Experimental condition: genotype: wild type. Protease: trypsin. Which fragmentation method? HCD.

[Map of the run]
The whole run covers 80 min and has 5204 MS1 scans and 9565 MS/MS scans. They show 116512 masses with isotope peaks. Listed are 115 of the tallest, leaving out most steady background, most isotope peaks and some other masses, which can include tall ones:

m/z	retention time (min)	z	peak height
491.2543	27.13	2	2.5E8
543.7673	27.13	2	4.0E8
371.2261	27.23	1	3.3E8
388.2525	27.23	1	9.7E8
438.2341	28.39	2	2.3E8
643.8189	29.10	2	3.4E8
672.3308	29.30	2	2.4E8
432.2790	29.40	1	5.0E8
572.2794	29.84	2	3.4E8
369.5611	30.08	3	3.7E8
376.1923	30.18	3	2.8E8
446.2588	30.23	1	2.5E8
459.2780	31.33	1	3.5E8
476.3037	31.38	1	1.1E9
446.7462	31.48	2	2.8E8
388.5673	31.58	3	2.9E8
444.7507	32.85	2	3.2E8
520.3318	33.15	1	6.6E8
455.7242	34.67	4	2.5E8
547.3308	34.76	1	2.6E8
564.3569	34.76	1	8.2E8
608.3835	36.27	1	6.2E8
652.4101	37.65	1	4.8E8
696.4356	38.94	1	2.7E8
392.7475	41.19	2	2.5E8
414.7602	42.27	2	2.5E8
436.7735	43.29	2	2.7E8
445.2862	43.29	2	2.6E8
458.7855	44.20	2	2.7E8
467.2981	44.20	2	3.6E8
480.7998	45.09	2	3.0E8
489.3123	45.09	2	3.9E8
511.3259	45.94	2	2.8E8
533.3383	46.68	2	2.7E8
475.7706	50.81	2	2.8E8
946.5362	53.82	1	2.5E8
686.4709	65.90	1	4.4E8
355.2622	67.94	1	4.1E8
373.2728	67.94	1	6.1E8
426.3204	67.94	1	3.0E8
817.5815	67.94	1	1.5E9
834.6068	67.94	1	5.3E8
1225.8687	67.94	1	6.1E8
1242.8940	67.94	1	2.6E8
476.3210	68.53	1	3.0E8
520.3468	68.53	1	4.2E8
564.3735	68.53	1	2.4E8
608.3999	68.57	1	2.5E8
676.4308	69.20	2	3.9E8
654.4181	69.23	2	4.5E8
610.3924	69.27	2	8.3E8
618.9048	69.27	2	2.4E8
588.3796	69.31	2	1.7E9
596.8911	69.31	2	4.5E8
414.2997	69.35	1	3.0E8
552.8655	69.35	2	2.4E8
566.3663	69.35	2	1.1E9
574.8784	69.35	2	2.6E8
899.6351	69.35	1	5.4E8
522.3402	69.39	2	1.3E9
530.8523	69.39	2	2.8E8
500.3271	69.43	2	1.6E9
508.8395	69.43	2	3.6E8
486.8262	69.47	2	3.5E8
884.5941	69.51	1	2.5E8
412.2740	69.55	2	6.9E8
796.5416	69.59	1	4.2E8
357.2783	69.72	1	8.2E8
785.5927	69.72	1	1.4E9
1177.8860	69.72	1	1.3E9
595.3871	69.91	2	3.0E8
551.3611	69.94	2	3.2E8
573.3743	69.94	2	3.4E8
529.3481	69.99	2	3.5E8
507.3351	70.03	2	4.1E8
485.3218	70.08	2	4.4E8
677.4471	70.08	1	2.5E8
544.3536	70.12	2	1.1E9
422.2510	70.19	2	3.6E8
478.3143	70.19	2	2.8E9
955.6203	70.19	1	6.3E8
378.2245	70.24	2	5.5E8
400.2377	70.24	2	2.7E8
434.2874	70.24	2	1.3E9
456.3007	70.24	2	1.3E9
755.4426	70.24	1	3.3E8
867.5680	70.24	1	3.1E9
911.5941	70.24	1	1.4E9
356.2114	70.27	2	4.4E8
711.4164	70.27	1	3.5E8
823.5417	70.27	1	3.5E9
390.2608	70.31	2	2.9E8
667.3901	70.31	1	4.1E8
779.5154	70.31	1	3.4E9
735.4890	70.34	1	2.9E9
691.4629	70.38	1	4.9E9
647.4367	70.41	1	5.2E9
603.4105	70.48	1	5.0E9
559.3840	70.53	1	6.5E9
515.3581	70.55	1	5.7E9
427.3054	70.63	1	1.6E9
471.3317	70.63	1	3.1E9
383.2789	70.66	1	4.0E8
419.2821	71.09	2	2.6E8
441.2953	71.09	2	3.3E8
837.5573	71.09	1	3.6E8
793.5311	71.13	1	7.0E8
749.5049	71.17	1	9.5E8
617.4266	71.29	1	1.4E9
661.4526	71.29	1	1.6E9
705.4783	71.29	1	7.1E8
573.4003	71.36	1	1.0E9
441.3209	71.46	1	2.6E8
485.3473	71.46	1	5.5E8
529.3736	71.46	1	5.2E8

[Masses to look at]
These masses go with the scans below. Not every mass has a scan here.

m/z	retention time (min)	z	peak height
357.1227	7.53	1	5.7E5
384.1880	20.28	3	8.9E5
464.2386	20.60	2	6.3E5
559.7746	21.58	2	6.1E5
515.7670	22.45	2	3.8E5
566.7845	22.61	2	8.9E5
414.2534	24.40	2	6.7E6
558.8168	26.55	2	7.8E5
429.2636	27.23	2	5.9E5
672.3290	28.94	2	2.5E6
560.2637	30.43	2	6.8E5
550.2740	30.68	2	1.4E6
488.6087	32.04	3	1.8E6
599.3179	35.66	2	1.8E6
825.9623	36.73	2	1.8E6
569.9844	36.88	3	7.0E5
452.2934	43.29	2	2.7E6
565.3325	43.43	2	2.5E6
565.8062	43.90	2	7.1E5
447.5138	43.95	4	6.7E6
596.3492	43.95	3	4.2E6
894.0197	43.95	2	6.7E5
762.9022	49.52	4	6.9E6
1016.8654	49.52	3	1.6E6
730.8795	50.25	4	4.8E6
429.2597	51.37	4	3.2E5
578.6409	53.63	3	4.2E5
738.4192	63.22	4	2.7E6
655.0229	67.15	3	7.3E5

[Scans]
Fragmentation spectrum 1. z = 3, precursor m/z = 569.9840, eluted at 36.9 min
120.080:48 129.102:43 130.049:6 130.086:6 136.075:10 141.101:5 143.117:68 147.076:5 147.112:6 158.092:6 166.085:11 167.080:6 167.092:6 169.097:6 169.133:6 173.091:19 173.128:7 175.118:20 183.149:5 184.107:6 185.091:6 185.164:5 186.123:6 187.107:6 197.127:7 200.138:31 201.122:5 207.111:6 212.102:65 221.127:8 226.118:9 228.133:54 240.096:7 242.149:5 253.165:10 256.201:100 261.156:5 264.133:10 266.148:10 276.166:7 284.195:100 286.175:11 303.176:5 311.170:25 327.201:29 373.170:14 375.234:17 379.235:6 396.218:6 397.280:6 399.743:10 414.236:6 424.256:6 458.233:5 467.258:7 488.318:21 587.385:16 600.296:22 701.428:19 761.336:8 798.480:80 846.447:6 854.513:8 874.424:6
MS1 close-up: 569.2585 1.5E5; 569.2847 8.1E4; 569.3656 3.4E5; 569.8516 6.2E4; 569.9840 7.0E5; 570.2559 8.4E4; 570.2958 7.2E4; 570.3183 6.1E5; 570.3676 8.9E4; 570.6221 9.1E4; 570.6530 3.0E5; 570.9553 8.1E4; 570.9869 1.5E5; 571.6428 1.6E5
Assigned peaks: 175.118 [y1 +R], 276.166 [y2 +T], 375.234 [y3 +V], 488.318 [y4 +I], 587.385 [y5 +V], 701.428 [y6 +N], 798.480 [y7 +P], 399.743 [y7++], 228.133 [b2 +[Carbamidomethyl]-VA], 327.201 [b3 +V], 414.236 [b4 +S], 600.296 [b6 +AD], 158.092 [y1-NH3], 467.258 [b5-H2O], 129.102 [a1], 200.138 [a2], 311.170 [int PNV], 373.170 [int VSAD], 424.256 [int PNVI]
Possible peptides:
#1 [Carbamidomethyl]-VAVSADPNVPNVIVTR: 0.70
#2 other: 0.30

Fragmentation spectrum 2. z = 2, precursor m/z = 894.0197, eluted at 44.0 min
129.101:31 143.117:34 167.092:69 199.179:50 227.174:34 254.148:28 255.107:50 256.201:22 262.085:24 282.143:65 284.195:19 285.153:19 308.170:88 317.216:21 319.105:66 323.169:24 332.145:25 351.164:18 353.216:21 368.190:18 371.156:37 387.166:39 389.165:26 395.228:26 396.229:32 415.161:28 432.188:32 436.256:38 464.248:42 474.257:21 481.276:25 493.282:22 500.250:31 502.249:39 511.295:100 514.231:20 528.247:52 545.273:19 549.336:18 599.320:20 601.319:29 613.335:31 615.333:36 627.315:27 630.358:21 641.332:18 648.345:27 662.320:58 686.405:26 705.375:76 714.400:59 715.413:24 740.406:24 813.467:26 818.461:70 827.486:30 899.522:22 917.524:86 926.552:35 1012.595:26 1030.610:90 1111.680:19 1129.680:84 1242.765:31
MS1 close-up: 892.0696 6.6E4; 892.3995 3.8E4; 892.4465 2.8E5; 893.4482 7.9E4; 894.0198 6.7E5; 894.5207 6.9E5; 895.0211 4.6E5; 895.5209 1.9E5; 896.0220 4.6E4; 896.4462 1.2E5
Assigned peaks: 317.216 [y3 +LGK], 511.295 [y4 +H[Carbamidomethyl]], 648.345 [y5 +H], 705.375 [y6 +G], 818.461 [y7 +L], 917.524 [y8 +V], 1030.610 [y9 +I], 1129.680 [y10 +V], 1242.765 [y11 +I], 227.174 [b2 +LL], 284.195 [b3 +G], 545.273 [b5 +NM[Oxidation]], 129.101 [y1-H2O], 493.282 [y4-H2O], 481.276 [b5-CH4SO], 528.247 [b5-NH3], 641.332 [b6-NH3], 740.406 [b7-NH3], 630.358 [b12-NH3++], 199.179 [a2], 256.201 [a3], 285.153 [int LGN], 308.170 [int LGH], 319.105 [int GNM[Oxidation]], 389.165 [int GHH[Carbamidomethyl]], 432.188 [int LGNM[Oxidation]], 502.249 [int LGHH[Carbamidomethyl]]
Possible peptides:
#1 LLGNM[Oxidation]IVIVLGHH[Carbamidomethyl]LGK: 0.90

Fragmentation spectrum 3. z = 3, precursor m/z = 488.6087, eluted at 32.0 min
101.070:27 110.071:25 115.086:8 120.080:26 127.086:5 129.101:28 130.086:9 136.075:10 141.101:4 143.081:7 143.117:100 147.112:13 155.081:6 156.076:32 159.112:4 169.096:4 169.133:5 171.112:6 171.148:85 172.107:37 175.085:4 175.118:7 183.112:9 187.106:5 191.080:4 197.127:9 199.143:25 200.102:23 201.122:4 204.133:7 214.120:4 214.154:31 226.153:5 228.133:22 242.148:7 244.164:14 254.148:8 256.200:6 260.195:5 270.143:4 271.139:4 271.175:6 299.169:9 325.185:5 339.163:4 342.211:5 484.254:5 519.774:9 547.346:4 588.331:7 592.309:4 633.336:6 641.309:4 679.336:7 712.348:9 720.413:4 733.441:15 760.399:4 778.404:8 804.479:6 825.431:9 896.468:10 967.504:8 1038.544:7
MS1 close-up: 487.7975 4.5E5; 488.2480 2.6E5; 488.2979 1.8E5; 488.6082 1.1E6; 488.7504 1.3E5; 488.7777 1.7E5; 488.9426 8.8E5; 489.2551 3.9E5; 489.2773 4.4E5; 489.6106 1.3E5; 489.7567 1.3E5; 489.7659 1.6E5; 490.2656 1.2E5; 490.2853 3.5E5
Assigned peaks: 156.076 [y1 +H], 641.309 [y4 +H[Carbamidomethyl]KY], 712.348 [y5 +A], 825.431 [y6 +L], 896.468 [y7 +A], 967.504 [y8 +A], 484.254 [y8++], 1038.544 [y9 +A], 519.774 [y9++], 633.336 [y12++ +AGV], 199.143 [b2 +VV], 171.148 [a2], 228.133 [int VAG], 242.148 [int VAA], 299.169 [int AGVA], 110.071 [imm H], 136.075 [imm Y]
Possible peptides:
#1 VVAGVAAALAH[Carbamidomethyl]KYH: 0.65
#2 VVAGVAAALAHK[Carbamidomethyl]YH: 0.05
#3 other: 0.30
These differ only in where the modification sits.

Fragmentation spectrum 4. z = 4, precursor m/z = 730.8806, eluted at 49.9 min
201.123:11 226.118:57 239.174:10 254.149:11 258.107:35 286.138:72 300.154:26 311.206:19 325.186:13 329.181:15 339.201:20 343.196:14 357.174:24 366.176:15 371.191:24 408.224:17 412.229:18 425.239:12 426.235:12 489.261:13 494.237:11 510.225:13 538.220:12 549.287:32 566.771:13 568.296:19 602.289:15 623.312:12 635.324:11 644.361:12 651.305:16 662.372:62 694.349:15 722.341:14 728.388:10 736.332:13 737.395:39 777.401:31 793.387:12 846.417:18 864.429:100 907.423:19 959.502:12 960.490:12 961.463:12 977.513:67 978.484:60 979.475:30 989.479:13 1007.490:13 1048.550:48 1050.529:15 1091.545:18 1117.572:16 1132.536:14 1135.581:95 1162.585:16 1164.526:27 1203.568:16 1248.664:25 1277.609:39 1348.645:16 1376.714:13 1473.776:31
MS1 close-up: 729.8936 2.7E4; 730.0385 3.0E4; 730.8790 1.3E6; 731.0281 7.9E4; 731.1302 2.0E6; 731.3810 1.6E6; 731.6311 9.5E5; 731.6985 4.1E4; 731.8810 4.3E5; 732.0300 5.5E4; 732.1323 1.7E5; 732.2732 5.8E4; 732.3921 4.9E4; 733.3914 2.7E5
Assigned peaks: 412.229 [y3 +AH[Carbamidomethyl]K], 549.287 [y4 +H], 662.372 [y5 +L], 777.401 [y6 +D], 864.429 [y7 +S], 977.513 [y8 +L], 489.261 [y8++], 1048.550 [y9 +A], 1135.581 [y10 +S], 568.296 [y10++], 1248.664 [y11 +L], 1376.714 [y13 +GA], 1473.776 [y14 +P], 737.395 [y14++], 286.138 [b3 +VAD], 357.174 [b4 +A], 846.417 [y7-H2O], 959.502 [y8-H2O], 960.490 [y8-NH3], 1117.572 [y10-H2O], 728.388 [y14-H2O++], 329.181 [a4], 201.123 [int LS], 226.118 [int PGA], 258.107 [int ADA], 300.154 [int DAL], 339.201 [int LPGA], 343.196 [int ALSA], 366.176 [int HLD], 371.191 [int ADAL], 426.235 [int PGALS]
Possible peptides:
#1 VADALANAAGHLDDLPGALSALSDLHAH[Carbamidomethyl]K: 0.35
#2 other: 0.65

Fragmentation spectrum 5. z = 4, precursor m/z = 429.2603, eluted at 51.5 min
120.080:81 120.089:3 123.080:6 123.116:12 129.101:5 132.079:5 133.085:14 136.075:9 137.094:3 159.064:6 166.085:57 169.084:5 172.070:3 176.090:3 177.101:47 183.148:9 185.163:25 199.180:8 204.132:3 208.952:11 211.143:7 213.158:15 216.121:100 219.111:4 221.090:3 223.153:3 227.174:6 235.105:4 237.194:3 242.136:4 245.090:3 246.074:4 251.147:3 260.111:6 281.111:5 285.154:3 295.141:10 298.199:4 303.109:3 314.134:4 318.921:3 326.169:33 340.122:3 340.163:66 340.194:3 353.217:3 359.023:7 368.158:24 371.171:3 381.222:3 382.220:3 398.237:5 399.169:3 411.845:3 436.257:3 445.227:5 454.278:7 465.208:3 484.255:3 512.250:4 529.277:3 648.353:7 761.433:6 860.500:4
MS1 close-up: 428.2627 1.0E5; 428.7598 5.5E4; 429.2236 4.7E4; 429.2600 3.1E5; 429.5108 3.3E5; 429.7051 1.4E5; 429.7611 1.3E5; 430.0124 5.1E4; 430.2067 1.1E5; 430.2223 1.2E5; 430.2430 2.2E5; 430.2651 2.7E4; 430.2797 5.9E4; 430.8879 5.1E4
Assigned peaks: 204.132 [y2 +GK], 454.278 [y4 +HL], 648.353 [y6 +GH], 761.433 [y7 +L], 381.222 [y7++], 860.500 [y8 +V], 227.174 [b2 +LL], 398.237 [b4 +GN], 529.277 [b5 +M], 129.101 [y1-H2O], 512.250 [b5-NH3], 199.180 [a2]
Possible peptides:
#1 LLGNMIVIVLGHHLGK: 0.90

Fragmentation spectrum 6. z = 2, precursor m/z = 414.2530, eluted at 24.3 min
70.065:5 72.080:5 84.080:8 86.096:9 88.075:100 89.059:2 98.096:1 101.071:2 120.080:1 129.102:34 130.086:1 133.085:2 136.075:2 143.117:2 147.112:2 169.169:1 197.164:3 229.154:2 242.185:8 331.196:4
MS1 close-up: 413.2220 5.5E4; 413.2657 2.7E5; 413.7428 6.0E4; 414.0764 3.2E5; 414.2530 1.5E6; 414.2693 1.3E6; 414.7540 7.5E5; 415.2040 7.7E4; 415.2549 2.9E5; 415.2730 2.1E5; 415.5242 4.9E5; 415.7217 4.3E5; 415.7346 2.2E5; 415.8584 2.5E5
Assigned peaks: none
Possible peptides: unknown

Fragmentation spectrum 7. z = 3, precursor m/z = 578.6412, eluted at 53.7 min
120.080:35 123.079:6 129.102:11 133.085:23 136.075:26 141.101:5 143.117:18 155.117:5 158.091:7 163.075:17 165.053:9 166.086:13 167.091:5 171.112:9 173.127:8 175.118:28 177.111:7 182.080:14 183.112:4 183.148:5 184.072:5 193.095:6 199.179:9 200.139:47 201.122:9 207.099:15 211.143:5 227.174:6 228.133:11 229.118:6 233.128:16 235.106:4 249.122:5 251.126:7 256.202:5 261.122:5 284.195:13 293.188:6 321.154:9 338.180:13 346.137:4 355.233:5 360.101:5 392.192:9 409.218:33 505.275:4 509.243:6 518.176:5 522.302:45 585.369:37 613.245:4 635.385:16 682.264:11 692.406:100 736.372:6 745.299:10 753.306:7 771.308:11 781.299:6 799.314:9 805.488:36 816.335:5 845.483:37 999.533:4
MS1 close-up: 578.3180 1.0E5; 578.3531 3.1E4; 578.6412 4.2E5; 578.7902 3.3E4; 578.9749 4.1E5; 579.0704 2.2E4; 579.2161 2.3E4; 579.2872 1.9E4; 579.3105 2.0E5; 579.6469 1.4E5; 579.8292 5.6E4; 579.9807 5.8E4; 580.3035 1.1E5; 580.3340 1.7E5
Assigned peaks: 175.118 [y1 +R], 338.180 [y2 +Y], 409.218 [y3 +A], 522.302 [y4 +L], 635.385 [y5 +I], 692.406 [y6 +G], 805.488 [y7 +I], 228.133 [b2 +[Carbamidomethyl]-GL], 745.299 [b7], 816.335 [b8 +A], 158.091 [y1-NH3], 321.154 [y2-NH3], 392.192 [y3-NH3], 505.275 [y4-NH3], 200.139 [a2], 143.117 [int LG-CO], 171.112 [int LG], 199.179 [int II-CO], 227.174 [int II], 235.106 [int AY], 284.195 [int IIG], 355.233 [int AIIG], 360.101 [int DED], 136.075 [imm Y]
Possible peptides:
#1 [Carbamidomethyl]-GLGTDEDAIIGILAYR: 0.40
#2 GLGTDE[Carbamidomethyl]DAIIGILAYR: 0.10
#3 GLGTD[Carbamidomethyl]EDAIIGILAYR: 0.10
#4 other: 0.40
These differ only in where the modification sits.

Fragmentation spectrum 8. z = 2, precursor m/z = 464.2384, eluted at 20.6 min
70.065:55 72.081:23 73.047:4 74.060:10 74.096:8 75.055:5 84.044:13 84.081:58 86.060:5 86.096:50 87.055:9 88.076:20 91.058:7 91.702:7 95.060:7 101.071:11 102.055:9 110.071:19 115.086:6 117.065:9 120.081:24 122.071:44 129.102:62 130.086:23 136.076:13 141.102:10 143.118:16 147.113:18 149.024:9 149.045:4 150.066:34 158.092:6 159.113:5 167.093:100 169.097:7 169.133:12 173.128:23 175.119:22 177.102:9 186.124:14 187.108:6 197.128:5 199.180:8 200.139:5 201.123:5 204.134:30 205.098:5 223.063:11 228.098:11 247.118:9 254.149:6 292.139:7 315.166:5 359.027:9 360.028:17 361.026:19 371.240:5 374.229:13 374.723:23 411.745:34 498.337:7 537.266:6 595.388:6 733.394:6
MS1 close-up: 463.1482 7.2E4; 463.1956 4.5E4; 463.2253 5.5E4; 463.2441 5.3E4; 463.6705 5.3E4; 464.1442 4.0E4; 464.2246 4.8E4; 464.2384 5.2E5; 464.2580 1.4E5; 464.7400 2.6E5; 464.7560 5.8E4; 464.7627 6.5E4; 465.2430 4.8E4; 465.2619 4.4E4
Assigned peaks: 147.113 [y1 +K], 204.134 [y2 +G], 537.266 [y5 +GFE], 733.394 [y7 +PV], 292.139 [b2 +[Carbamidomethyl]-HP], 129.102 [y1-H2O], 130.086 [y1-NH3], 186.124 [y2-H2O], 187.108 [y2-NH3], 315.166 [y3-H2O], 167.093 [a1], 254.149 [int PVG], 70.065 [imm P], 72.081 [imm V], 84.044 [imm E-H2O], 84.081 [imm K-NH3], 102.055 [imm E], 110.071 [imm H], 120.081 [imm F]
Possible peptides:
#1 [Carbamidomethyl]-HPVGFEGK: 0.60
#2 H[Carbamidomethyl]PVGFEGK: 0.15
#3 other: 0.25
These differ only in where the modification sits.

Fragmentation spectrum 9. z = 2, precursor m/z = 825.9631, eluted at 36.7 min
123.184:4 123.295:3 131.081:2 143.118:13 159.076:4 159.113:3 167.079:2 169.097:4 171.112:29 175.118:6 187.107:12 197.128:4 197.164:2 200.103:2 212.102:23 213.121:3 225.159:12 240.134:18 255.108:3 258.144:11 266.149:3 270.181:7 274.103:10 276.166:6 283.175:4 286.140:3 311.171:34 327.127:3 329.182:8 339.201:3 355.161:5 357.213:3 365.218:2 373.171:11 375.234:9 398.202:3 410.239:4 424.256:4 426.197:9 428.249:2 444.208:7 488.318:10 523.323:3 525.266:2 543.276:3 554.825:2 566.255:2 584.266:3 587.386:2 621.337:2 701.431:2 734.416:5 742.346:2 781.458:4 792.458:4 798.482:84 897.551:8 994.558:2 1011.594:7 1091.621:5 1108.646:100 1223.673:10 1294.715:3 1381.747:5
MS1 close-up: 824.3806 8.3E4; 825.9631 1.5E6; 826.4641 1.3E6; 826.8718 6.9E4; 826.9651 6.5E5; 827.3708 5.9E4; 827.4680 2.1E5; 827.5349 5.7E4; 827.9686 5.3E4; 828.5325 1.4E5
Assigned peaks: 175.118 [y1 +R], 276.166 [y2 +T], 375.234 [y3 +V], 488.318 [y4 +I], 587.386 [y5 +V], 701.431 [y6 +N], 798.482 [y7 +P], 897.551 [y8 +V], 1011.594 [y9 +N], 1108.646 [y10 +P], 554.825 [y10++], 1223.673 [y11 +D], 1294.715 [y12 +A], 1381.747 [y13 +S], 171.112 [b2 +VA], 270.181 [b3 +V], 357.213 [b4 +S], 428.249 [b5 +A], 543.276 [b6 +D], 781.458 [y7-NH3], 994.558 [y9-NH3], 1091.621 [y10-NH3], 339.201 [b4-H2O], 410.239 [b5-H2O], 525.266 [b6-H2O], 143.118 [a2], 131.081 [int SA-CO], 159.076 [int SA], 159.113 [int VS-CO], 169.097 [int VS-H2O], 187.107 [int VS], 197.128 [int VP], 212.102 [int PN], 240.134 [int AVS-H2O], 258.144 [int AVS], 274.103 [int SAD], 311.171 [int PNV], 327.127 [int DPN], 329.182 [int AVSA], 373.171 [int VSAD], 424.256 [int PNVI], 426.197 [int DPNV], 523.323 [int PNVIV], 621.337 [int PNVPNV]
Possible peptides:
#1 VAVSADPNVPNVIVTR: 0.99

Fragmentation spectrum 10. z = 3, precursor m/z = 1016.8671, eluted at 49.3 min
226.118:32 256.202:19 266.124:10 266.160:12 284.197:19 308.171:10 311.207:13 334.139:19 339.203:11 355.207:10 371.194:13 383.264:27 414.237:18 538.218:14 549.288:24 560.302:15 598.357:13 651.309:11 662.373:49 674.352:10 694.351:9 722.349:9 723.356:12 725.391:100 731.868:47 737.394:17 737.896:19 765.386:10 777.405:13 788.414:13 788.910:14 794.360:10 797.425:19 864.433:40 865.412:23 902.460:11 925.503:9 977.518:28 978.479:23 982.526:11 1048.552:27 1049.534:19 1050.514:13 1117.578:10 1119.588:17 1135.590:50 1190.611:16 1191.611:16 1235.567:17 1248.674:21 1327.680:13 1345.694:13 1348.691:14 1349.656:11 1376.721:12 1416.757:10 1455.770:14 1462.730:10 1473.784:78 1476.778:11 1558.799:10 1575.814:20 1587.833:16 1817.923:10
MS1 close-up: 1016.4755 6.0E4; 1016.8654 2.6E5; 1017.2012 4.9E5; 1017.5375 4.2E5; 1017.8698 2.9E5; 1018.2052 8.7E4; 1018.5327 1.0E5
Assigned peaks: 355.207 [y3 +AHK], 549.288 [y4 +H[Carbamidomethyl]], 662.373 [y5 +L], 777.405 [y6 +D], 864.433 [y7 +S], 977.518 [y8 +L], 1048.552 [y9 +A], 1135.590 [y10 +S], 1248.674 [y11 +L], 1376.721 [y13 +GA], 1473.784 [y14 +P], 737.394 [y14++], 1190.611 [y23++], 414.237 [b4], 598.357 [b6 +AL], 925.503 [b10], 982.526 [b11 +G], 1119.588 [b12 +H], 560.302 [b12++], 674.352 [b14++ +LD], 1462.730 [b15 +D], 731.868 [b15++], 1575.814 [b16 +L], 788.414 [b16++], 266.160 [y2-H2O], 1117.578 [y10-H2O], 1455.770 [y14-H2O], 723.356 [b15-NH3++], 1558.799 [b16-NH3], 226.118 [int PGA], 266.124 [int H[Carbamidomethyl]A], 308.171 [int LH[Carbamidomethyl]], 339.203 [int LPGA], 371.194 [int ADAL], 737.896 [y14++ iso1], 788.910 [b16++ iso1]
Possible peptides:
#1 KVADALANAAGHLDDLPGALSALSDLH[Carbamidomethyl]AHK: 0.90

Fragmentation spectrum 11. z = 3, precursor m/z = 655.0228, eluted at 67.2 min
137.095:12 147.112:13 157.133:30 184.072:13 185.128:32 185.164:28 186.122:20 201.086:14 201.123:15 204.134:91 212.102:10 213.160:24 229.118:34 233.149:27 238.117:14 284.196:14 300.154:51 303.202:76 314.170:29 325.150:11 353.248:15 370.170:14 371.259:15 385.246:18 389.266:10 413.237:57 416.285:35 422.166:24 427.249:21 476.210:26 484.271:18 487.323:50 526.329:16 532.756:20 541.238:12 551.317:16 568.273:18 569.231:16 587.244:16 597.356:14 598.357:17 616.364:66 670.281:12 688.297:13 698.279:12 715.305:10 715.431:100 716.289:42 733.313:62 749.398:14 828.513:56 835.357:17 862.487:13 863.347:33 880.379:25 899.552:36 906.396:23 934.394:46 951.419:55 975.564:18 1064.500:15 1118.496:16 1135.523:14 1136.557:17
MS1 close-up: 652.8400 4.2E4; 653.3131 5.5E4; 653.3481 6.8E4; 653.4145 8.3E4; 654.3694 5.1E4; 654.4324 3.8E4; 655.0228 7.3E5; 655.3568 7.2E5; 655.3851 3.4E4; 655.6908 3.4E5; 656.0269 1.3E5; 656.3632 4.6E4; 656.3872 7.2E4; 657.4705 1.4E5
Assigned peaks: 147.112 [y1 +K], 204.134 [y2 +G], 303.202 [y3 +V], 416.285 [y4 +L], 487.323 [y5 +A], 616.364 [y6 +E], 715.431 [y7 +V], 828.513 [y8 +I], 899.552 [y9 +A], 212.102 [b2 +[Carbamidomethyl]-GP], 370.170 [b4 +GT], 733.313 [b7 +SFE], 880.379 [b8 +F], 951.419 [b9 +A], 1064.500 [b10 +L], 186.122 [y2-H2O], 598.357 [y6-H2O], 715.305 [b7-H2O], 157.133 [int AL-CO], 185.128 [int AL], 185.164 [int IV-CO], 201.086 [int EA], 201.123 [int VE-CO], 213.160 [int IV], 229.118 [int VE], 284.196 [int AIV], 300.154 [int VEA], 314.170 [int EAL], 413.237 [int AIVE]
Possible peptides:
#1 [Carbamidomethyl]-GPGTSFEFALAIVEALVGK: 0.40
#2 other: 0.60

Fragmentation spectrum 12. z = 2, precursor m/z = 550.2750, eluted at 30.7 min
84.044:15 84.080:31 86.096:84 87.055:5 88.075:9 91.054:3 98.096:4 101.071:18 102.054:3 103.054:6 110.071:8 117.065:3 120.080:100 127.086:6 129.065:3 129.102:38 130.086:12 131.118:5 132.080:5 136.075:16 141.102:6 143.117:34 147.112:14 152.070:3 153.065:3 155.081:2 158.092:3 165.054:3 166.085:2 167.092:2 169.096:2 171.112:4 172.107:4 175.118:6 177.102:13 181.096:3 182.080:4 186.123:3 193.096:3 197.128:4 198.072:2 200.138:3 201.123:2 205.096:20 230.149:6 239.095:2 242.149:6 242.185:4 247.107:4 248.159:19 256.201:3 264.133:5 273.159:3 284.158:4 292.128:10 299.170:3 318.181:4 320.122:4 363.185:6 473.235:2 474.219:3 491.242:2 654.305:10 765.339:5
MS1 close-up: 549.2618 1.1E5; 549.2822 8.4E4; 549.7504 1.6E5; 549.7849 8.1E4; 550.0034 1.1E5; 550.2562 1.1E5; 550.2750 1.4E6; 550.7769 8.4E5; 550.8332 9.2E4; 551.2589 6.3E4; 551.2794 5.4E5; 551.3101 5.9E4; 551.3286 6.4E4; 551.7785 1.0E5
Assigned peaks: 147.112 [y1 +K], 248.159 [y2 +T], 363.185 [y3 +D], 491.242 [y4 +Q], 654.305 [y5 +Y], 205.096 [b2 +FG], 318.181 [b3 +L], 129.102 [y1-H2O], 130.086 [y1-NH3], 230.149 [y2-H2O], 473.235 [y4-H2O], 474.219 [y4-NH3], 765.339 [y6-NH3], 177.102 [a2], 143.117 [int GL-CO], 171.112 [int GL], 242.149 [int LQ], 264.133 [int QY-CO], 292.128 [int QY], 299.170 [int GLQ], 84.044 [imm Q-NH3], 84.080 [imm K-NH3], 86.096 [imm L/I], 101.071 [imm Q], 120.080 [imm F], 136.075 [imm Y]
Possible peptides:
#1 FGLQYQDTK: 0.99

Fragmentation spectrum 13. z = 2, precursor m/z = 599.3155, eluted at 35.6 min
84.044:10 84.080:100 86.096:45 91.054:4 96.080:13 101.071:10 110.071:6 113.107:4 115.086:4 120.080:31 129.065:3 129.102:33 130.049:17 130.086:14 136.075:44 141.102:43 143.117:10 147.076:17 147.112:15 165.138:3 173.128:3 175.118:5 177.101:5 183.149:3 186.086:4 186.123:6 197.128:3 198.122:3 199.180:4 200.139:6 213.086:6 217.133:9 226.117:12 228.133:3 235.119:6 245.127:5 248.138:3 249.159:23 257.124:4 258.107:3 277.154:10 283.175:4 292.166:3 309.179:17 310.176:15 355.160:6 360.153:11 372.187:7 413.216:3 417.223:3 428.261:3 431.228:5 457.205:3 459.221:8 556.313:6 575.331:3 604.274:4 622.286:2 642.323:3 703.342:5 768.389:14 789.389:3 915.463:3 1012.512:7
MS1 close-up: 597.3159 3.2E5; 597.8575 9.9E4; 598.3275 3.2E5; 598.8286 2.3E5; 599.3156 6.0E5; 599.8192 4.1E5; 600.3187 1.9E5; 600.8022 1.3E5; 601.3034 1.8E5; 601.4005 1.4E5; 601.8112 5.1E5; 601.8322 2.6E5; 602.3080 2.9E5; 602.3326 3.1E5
Assigned peaks: 147.112 [y1 +K], 310.176 [y2 +Y], 556.313 [y4 +FV], 768.389 [y6 +PD], 915.463 [y7 +F], 1012.512 [y8 +P], 186.123 [b1 +[Carbamidomethyl]-K], 283.175 [b2 +P], 642.323 [b5 +FPD], 789.389 [b6 +F], 129.102 [y1-H2O], 130.086 [y1-NH3], 292.166 [y2-H2O], 413.216 [b3-NH3], 360.153 [int FPD], 457.205 [int PFPD], 459.221 [int PDFV], 604.274 [int PFPDF], 622.286 [int PDFVY], 703.342 [int PFPDFV], 84.080 [imm K-NH3], 120.080 [imm F], 136.075 [imm Y]
Possible peptides:
#1 [Carbamidomethyl]-KPFPDFVYK: 0.80
#2 K[Carbamidomethyl]PFPDFVYK: 0.10
These differ only in where the modification sits.

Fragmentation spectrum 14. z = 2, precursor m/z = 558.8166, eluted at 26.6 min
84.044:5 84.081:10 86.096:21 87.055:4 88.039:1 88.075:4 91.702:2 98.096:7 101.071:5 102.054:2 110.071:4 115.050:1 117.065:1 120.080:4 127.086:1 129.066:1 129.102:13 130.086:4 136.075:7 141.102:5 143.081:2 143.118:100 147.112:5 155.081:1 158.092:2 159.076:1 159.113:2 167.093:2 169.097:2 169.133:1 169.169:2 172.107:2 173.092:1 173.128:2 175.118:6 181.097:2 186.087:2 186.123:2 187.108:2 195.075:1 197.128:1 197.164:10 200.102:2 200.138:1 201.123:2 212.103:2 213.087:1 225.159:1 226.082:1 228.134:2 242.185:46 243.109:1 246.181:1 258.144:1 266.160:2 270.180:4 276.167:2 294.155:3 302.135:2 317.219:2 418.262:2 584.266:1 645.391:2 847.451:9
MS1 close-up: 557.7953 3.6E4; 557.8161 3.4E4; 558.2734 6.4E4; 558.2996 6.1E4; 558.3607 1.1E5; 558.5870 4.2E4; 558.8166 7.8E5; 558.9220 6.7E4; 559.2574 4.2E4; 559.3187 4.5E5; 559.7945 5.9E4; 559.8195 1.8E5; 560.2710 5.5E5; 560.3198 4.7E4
Assigned peaks: 147.112 [y1 +K], 246.181 [y2 +V], 317.219 [y3 +A], 418.262 [y4 +T], 645.391 [y6 +VQ], 847.451 [y8 +SD], 270.180 [b2 +[Carbamidomethyl]-LV], 129.102 [y1-H2O], 130.086 [y1-NH3], 143.118 [a1], 242.185 [a2], 155.081 [int TA-H2O], 159.113 [int VS-CO], 169.097 [int VS-H2O], 173.092 [int TA], 187.108 [int VS], 200.138 [int VQ-CO], 228.134 [int VQ], 302.135 [int VSD], 84.044 [imm Q-NH3], 84.081 [imm K-NH3], 86.096 [imm L/I], 88.039 [imm D], 101.071 [imm Q]
Possible peptides:
#1 [Carbamidomethyl]-LVSDVQTAVK: 0.75
#2 other: 0.25

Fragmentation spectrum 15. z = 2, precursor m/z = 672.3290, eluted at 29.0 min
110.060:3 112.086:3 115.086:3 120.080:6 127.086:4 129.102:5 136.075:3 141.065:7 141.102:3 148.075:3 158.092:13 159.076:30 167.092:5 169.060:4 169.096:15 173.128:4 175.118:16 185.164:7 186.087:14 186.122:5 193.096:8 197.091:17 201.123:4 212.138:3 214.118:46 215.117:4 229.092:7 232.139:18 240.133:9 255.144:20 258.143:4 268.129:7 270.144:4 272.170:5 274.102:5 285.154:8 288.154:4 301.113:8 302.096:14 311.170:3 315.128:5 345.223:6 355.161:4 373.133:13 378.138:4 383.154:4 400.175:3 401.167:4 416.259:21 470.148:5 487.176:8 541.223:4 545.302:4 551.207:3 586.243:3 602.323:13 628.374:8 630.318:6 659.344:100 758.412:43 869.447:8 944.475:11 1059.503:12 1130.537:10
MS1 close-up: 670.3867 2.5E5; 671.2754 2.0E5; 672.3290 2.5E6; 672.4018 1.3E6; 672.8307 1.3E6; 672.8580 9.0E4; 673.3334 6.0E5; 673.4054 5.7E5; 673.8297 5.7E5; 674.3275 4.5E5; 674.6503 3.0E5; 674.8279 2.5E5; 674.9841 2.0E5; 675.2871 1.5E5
Assigned peaks: 175.118 [y1 +R], 232.139 [y2 +G], 345.223 [y3 +L], 416.259 [y4 +A], 545.302 [y5 +E], 602.323 [y6 +G], 659.344 [y7 +G], 758.412 [y8 +V], 944.475 [y9 +E[Carbamidomethyl]], 1059.503 [y10 +D], 1130.537 [y11 +A], 214.118 [b2 +VN], 285.154 [b3 +A], 586.243 [b5 +DE[Carbamidomethyl]], 158.092 [y1-NH3], 197.091 [b2-NH3], 268.129 [b3-NH3], 383.154 [b4-NH3], 186.122 [a2], 186.087 [int NA], 274.102 [int DE[Carbamidomethyl]-CO], 301.113 [int NAD], 302.096 [int DE[Carbamidomethyl]], 315.128 [int GGEA], 373.133 [int ADE[Carbamidomethyl]], 401.167 [int DE[Carbamidomethyl]V], 487.176 [int NADE[Carbamidomethyl]], 112.086 [imm R-NH3]
Possible peptides:
#1 VNADE[Carbamidomethyl]VGGEALGR: 0.90

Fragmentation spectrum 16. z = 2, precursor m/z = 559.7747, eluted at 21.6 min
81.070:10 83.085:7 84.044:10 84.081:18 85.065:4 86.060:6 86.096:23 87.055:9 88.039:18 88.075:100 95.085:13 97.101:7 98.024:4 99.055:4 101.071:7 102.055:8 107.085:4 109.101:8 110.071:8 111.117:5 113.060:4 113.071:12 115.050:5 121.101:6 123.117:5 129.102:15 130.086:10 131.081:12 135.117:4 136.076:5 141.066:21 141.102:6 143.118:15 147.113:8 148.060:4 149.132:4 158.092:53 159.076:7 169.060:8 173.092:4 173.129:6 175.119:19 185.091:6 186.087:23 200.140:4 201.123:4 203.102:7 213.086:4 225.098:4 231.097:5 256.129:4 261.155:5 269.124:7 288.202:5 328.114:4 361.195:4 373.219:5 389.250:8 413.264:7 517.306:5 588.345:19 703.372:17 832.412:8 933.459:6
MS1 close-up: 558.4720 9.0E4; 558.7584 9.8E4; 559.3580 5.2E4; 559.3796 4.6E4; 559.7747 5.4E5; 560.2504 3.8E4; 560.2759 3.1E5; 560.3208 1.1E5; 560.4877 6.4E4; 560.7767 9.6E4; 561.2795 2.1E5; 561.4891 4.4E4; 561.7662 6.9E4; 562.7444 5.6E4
Assigned peaks: 175.119 [y1 +R], 288.202 [y2 +L], 389.250 [y3 +T], 517.306 [y4 +Q], 588.345 [y5 +A], 703.372 [y6 +D], 832.412 [y7 +E], 933.459 [y8 +T], 186.087 [b2 +NA], 169.060 [b2-NH3], 269.124 [b3-H2O], 87.055 [a1], 158.092 [a2], 84.044 [imm E-H2O], 86.096 [imm L/I], 88.039 [imm D], 101.071 [imm Q], 102.055 [imm E]
Possible peptides:
#1 NATEDAQTLR: 0.99

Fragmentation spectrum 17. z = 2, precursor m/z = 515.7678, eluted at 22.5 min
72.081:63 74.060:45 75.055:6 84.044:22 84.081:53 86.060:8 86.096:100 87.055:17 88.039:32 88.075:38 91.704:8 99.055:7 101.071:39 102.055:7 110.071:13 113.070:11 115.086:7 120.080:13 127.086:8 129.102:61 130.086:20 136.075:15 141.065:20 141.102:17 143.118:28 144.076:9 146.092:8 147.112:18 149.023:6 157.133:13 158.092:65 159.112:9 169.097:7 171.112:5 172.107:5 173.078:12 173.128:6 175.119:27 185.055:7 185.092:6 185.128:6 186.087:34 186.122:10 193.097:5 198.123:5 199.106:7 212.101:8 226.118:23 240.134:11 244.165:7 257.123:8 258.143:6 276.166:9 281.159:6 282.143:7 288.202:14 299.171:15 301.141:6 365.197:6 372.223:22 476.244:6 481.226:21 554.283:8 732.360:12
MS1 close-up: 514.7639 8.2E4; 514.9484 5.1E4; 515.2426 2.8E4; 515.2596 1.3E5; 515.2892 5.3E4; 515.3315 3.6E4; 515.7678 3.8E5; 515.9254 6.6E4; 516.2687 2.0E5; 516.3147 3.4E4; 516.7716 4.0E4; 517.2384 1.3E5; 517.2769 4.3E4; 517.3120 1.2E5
Assigned peaks: 175.119 [y1 +R], 288.202 [y2 +I], 732.360 [y6], 186.087 [b2 +NA], 299.171 [b3 +I], 281.159 [b3-H2O], 282.143 [b3-NH3], 87.055 [a1], 158.092 [a2], 84.044 [imm E-H2O], 86.096 [imm L/I], 102.055 [imm E]
Possible peptides:
#1 NAINNSEIR: 0.30
#2 other: 0.70

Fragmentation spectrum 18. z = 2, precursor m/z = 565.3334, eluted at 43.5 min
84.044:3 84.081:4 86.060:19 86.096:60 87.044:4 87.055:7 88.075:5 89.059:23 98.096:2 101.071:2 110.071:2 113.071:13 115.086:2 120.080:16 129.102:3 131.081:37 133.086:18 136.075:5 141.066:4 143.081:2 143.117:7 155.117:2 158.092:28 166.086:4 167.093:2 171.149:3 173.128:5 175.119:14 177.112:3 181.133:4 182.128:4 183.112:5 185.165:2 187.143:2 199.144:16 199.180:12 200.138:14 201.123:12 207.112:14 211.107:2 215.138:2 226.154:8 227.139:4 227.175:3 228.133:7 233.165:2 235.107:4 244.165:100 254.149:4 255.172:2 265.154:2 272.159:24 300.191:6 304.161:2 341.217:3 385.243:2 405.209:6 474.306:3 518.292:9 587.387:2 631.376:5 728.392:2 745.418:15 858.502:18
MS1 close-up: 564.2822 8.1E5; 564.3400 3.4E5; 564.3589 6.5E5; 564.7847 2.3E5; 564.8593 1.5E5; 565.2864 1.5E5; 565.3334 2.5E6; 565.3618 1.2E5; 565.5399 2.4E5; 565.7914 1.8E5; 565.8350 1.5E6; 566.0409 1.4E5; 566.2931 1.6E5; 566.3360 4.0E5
Assigned peaks: 175.119 [y1 +R], 304.161 [y2 +E], 405.209 [y3 +T], 518.292 [y4 +L], 631.376 [y5 +I], 745.418 [y6 +N], 858.502 [y7 +I], 272.159 [b2 +[Carbamidomethyl]-TL], 385.243 [b3 +I], 158.092 [y1-NH3], 728.392 [y6-NH3], 254.149 [b2-H2O], 131.081 [a1], 244.165 [a2], 187.143 [int LT-CO], 199.180 [int LI-CO], 200.138 [int IN-CO], 215.138 [int LT], 227.175 [int LI], 228.133 [int IN], 341.217 [int LIN], 84.044 [imm E-H2O], 86.096 [imm L/I], 87.055 [imm N]
Possible peptides:
#1 [Carbamidomethyl]-TLINILTER: 0.70
#2 other: 0.30

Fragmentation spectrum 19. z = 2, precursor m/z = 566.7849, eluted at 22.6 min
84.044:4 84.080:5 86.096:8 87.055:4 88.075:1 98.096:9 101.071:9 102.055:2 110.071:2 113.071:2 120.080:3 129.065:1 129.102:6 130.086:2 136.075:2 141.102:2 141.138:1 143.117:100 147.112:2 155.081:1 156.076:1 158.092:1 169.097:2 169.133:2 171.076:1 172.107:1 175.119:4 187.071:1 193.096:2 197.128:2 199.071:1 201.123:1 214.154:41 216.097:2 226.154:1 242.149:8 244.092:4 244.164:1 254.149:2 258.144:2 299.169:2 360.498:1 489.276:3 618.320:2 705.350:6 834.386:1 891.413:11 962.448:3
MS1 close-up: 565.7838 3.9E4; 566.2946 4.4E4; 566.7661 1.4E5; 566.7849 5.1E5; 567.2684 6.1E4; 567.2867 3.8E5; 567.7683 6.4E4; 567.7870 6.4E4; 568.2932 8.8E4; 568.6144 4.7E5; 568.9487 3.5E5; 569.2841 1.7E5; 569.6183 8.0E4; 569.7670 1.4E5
Assigned peaks: 175.119 [y1 +R], 489.276 [y4 +SNL], 618.320 [y5 +E], 705.350 [y6 +S], 834.386 [y7 +E], 891.413 [y8 +G], 962.448 [y9 +A], 242.149 [b2 +[Carbamidomethyl]-LA], 299.169 [b3 +G], 158.092 [y1-NH3], 143.117 [a1], 214.154 [a2], 101.071 [int AG-CO], 129.065 [int AG], 187.071 [int GE], 84.044 [imm E-H2O], 86.096 [imm L/I], 87.055 [imm N], 102.055 [imm E]
Possible peptides:
#1 [Carbamidomethyl]-LAGESESNLR: 0.90

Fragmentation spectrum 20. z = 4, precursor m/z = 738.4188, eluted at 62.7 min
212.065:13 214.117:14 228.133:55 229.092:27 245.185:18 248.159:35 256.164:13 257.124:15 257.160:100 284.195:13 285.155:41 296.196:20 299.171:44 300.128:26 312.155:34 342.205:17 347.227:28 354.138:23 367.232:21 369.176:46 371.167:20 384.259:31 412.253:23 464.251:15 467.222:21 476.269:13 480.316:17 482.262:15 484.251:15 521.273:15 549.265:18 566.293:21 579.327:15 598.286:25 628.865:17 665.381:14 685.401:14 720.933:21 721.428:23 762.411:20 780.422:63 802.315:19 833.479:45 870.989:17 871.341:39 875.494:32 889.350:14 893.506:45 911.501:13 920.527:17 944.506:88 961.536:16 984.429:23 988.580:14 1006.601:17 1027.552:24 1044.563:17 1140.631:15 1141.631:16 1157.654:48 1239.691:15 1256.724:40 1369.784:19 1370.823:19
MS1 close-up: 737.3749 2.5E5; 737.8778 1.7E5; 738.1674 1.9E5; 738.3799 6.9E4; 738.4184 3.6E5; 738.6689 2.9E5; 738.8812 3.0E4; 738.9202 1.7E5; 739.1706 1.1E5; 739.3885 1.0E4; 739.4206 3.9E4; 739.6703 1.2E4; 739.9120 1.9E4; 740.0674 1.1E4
Assigned peaks: none
Possible peptides: not identified

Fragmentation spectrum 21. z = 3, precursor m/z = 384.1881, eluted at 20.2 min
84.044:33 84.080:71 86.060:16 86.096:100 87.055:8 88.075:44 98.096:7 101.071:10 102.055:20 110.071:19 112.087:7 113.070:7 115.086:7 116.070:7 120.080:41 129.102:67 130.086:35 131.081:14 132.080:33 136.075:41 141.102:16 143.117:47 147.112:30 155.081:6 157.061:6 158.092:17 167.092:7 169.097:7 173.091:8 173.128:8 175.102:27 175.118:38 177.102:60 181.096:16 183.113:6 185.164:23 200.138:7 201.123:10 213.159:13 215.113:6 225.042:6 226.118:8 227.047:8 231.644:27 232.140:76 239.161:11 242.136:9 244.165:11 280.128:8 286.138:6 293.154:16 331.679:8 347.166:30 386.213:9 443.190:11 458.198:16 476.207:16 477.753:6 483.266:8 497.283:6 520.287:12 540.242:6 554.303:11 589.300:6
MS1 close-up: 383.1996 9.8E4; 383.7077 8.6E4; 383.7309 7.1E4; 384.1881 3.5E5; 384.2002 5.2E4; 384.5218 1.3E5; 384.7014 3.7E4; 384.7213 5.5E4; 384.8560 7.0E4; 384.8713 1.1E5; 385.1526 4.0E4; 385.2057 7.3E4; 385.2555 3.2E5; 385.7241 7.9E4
Assigned peaks: 175.118 [y1 +R], 232.140 [y2 +G], 347.166 [y3 +D], 476.207 [y4 +E], 158.092 [y1-NH3], 215.113 [y2-NH3], 458.198 [y4-H2O], 280.128 [b4-NH3++], 177.102 [a1], 84.044 [imm E-H2O], 84.080 [imm K-NH3], 87.055 [imm N], 102.055 [imm E], 112.087 [imm R-NH3], 120.080 [imm F]
Possible peptides:
#1 [Carbamidomethyl]-FKENVEDGR: 0.70
#2 other: 0.30

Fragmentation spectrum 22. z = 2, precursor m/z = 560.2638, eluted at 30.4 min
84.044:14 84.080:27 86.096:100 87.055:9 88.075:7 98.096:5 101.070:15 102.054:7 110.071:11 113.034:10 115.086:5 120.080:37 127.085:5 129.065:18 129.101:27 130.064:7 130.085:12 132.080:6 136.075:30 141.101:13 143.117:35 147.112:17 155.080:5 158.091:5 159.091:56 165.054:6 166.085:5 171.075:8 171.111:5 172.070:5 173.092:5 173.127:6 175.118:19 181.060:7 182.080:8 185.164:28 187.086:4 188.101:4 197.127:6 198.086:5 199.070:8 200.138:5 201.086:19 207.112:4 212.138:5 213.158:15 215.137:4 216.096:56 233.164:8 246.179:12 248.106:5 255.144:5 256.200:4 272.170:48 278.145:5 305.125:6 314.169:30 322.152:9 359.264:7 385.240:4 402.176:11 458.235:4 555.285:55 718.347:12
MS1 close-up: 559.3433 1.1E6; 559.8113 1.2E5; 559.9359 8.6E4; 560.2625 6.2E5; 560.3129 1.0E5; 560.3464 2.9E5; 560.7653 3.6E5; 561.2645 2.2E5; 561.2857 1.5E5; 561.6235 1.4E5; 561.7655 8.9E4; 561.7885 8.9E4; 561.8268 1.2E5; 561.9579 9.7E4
Assigned peaks: 175.118 [y1 +R], 272.170 [y2 +P], 458.235 [y4 +GE], 555.285 [y5 +P], 278.145 [y5++], 718.347 [y6 +Y], 216.096 [b2 +TN], 402.176 [b3 +W], 158.091 [y1-NH3], 255.144 [y2-NH3], 198.086 [b2-H2O], 199.070 [b2-NH3], 188.101 [a2], 84.044 [imm E-H2O], 87.055 [imm N], 102.054 [imm E], 136.075 [imm Y], 159.091 [imm W]
Possible peptides:
#1 TNWYPGEPR: 0.99

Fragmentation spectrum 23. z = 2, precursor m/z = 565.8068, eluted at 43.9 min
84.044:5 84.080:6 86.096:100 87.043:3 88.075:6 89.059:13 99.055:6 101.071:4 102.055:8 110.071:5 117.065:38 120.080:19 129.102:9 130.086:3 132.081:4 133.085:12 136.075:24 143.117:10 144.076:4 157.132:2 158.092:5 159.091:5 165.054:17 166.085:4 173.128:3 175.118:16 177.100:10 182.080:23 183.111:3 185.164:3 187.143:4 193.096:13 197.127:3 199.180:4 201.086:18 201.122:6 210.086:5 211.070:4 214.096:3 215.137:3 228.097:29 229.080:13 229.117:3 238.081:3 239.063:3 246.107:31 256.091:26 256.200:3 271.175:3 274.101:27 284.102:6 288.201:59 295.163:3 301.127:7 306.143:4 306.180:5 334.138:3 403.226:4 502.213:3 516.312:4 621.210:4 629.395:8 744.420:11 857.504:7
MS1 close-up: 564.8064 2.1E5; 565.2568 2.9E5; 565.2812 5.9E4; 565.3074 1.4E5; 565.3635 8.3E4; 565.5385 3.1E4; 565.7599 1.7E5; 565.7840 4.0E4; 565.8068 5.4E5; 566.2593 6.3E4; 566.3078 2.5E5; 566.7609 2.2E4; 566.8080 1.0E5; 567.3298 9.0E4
Assigned peaks: 175.118 [y1 +R], 288.201 [y2 +I], 403.226 [y3 +D], 516.312 [y4 +L], 629.395 [y5 +L], 744.420 [y6 +D], 857.504 [y7 +I], 274.101 [b2 +[Carbamidomethyl]-SE], 502.213 [b4 +ID], 158.092 [y1-NH3], 271.175 [y2-NH3], 256.091 [b2-H2O], 117.065 [a1], 246.107 [a2], 201.122 [int ID-CO], 229.117 [int ID], 84.044 [imm E-H2O], 86.096 [imm L/I], 102.055 [imm E]
Possible peptides:
#1 [Carbamidomethyl]-SEIDLLDIR: 0.75
#2 other: 0.25

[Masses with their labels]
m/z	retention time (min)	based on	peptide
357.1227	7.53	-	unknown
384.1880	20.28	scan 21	[Carbamidomethyl]-FKENVEDGR (uncertain)
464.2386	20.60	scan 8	[Carbamidomethyl]-HPVGFEGK (uncertain)
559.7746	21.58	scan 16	NATEDAQTLR
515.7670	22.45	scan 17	NAINNSEIR (only a guess)
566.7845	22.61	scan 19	[Carbamidomethyl]-LAGESESNLR
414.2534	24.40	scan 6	unknown
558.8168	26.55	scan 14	[Carbamidomethyl]-LVSDVQTAVK (uncertain)
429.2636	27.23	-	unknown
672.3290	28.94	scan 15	VNADE[Carbamidomethyl]VGGEALGR
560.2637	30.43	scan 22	TNWYPGEPR
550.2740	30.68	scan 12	FGLQYQDTK
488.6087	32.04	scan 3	VVAGVAAALAH[Carbamidomethyl]KYH (uncertain)
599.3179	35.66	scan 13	[Carbamidomethyl]-KPFPDFVYK (site uncertain)
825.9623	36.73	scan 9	VAVSADPNVPNVIVTR
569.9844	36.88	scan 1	[Carbamidomethyl]-VAVSADPNVPNVIVTR (uncertain)
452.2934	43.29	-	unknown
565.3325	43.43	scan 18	[Carbamidomethyl]-TLINILTER (uncertain)
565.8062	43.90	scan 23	[Carbamidomethyl]-SEIDLLDIR (uncertain)
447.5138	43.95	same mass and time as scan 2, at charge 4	LLGNM[Oxidation]IVIVLGHH[Carbamidomethyl]LGK
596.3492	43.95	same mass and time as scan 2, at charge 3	LLGNM[Oxidation]IVIVLGHH[Carbamidomethyl]LGK
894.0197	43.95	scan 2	LLGNM[Oxidation]IVIVLGHH[Carbamidomethyl]LGK
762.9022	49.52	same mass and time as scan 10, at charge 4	KVADALANAAGHLDDLPGALSALSDLH[Carbamidomethyl]AHK
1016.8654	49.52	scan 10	KVADALANAAGHLDDLPGALSALSDLH[Carbamidomethyl]AHK
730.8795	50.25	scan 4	VADALANAAGHLDDLPGALSALSDLHAH[Carbamidomethyl]K (only a guess)
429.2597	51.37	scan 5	LLGNMIVIVLGHHLGK
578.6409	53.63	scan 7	[Carbamidomethyl]-GLGTDEDAIIGILAYR (only a guess)
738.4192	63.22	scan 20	unknown
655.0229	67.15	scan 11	[Carbamidomethyl]-GPGTSFEFALAIVEALVGK (only a guess)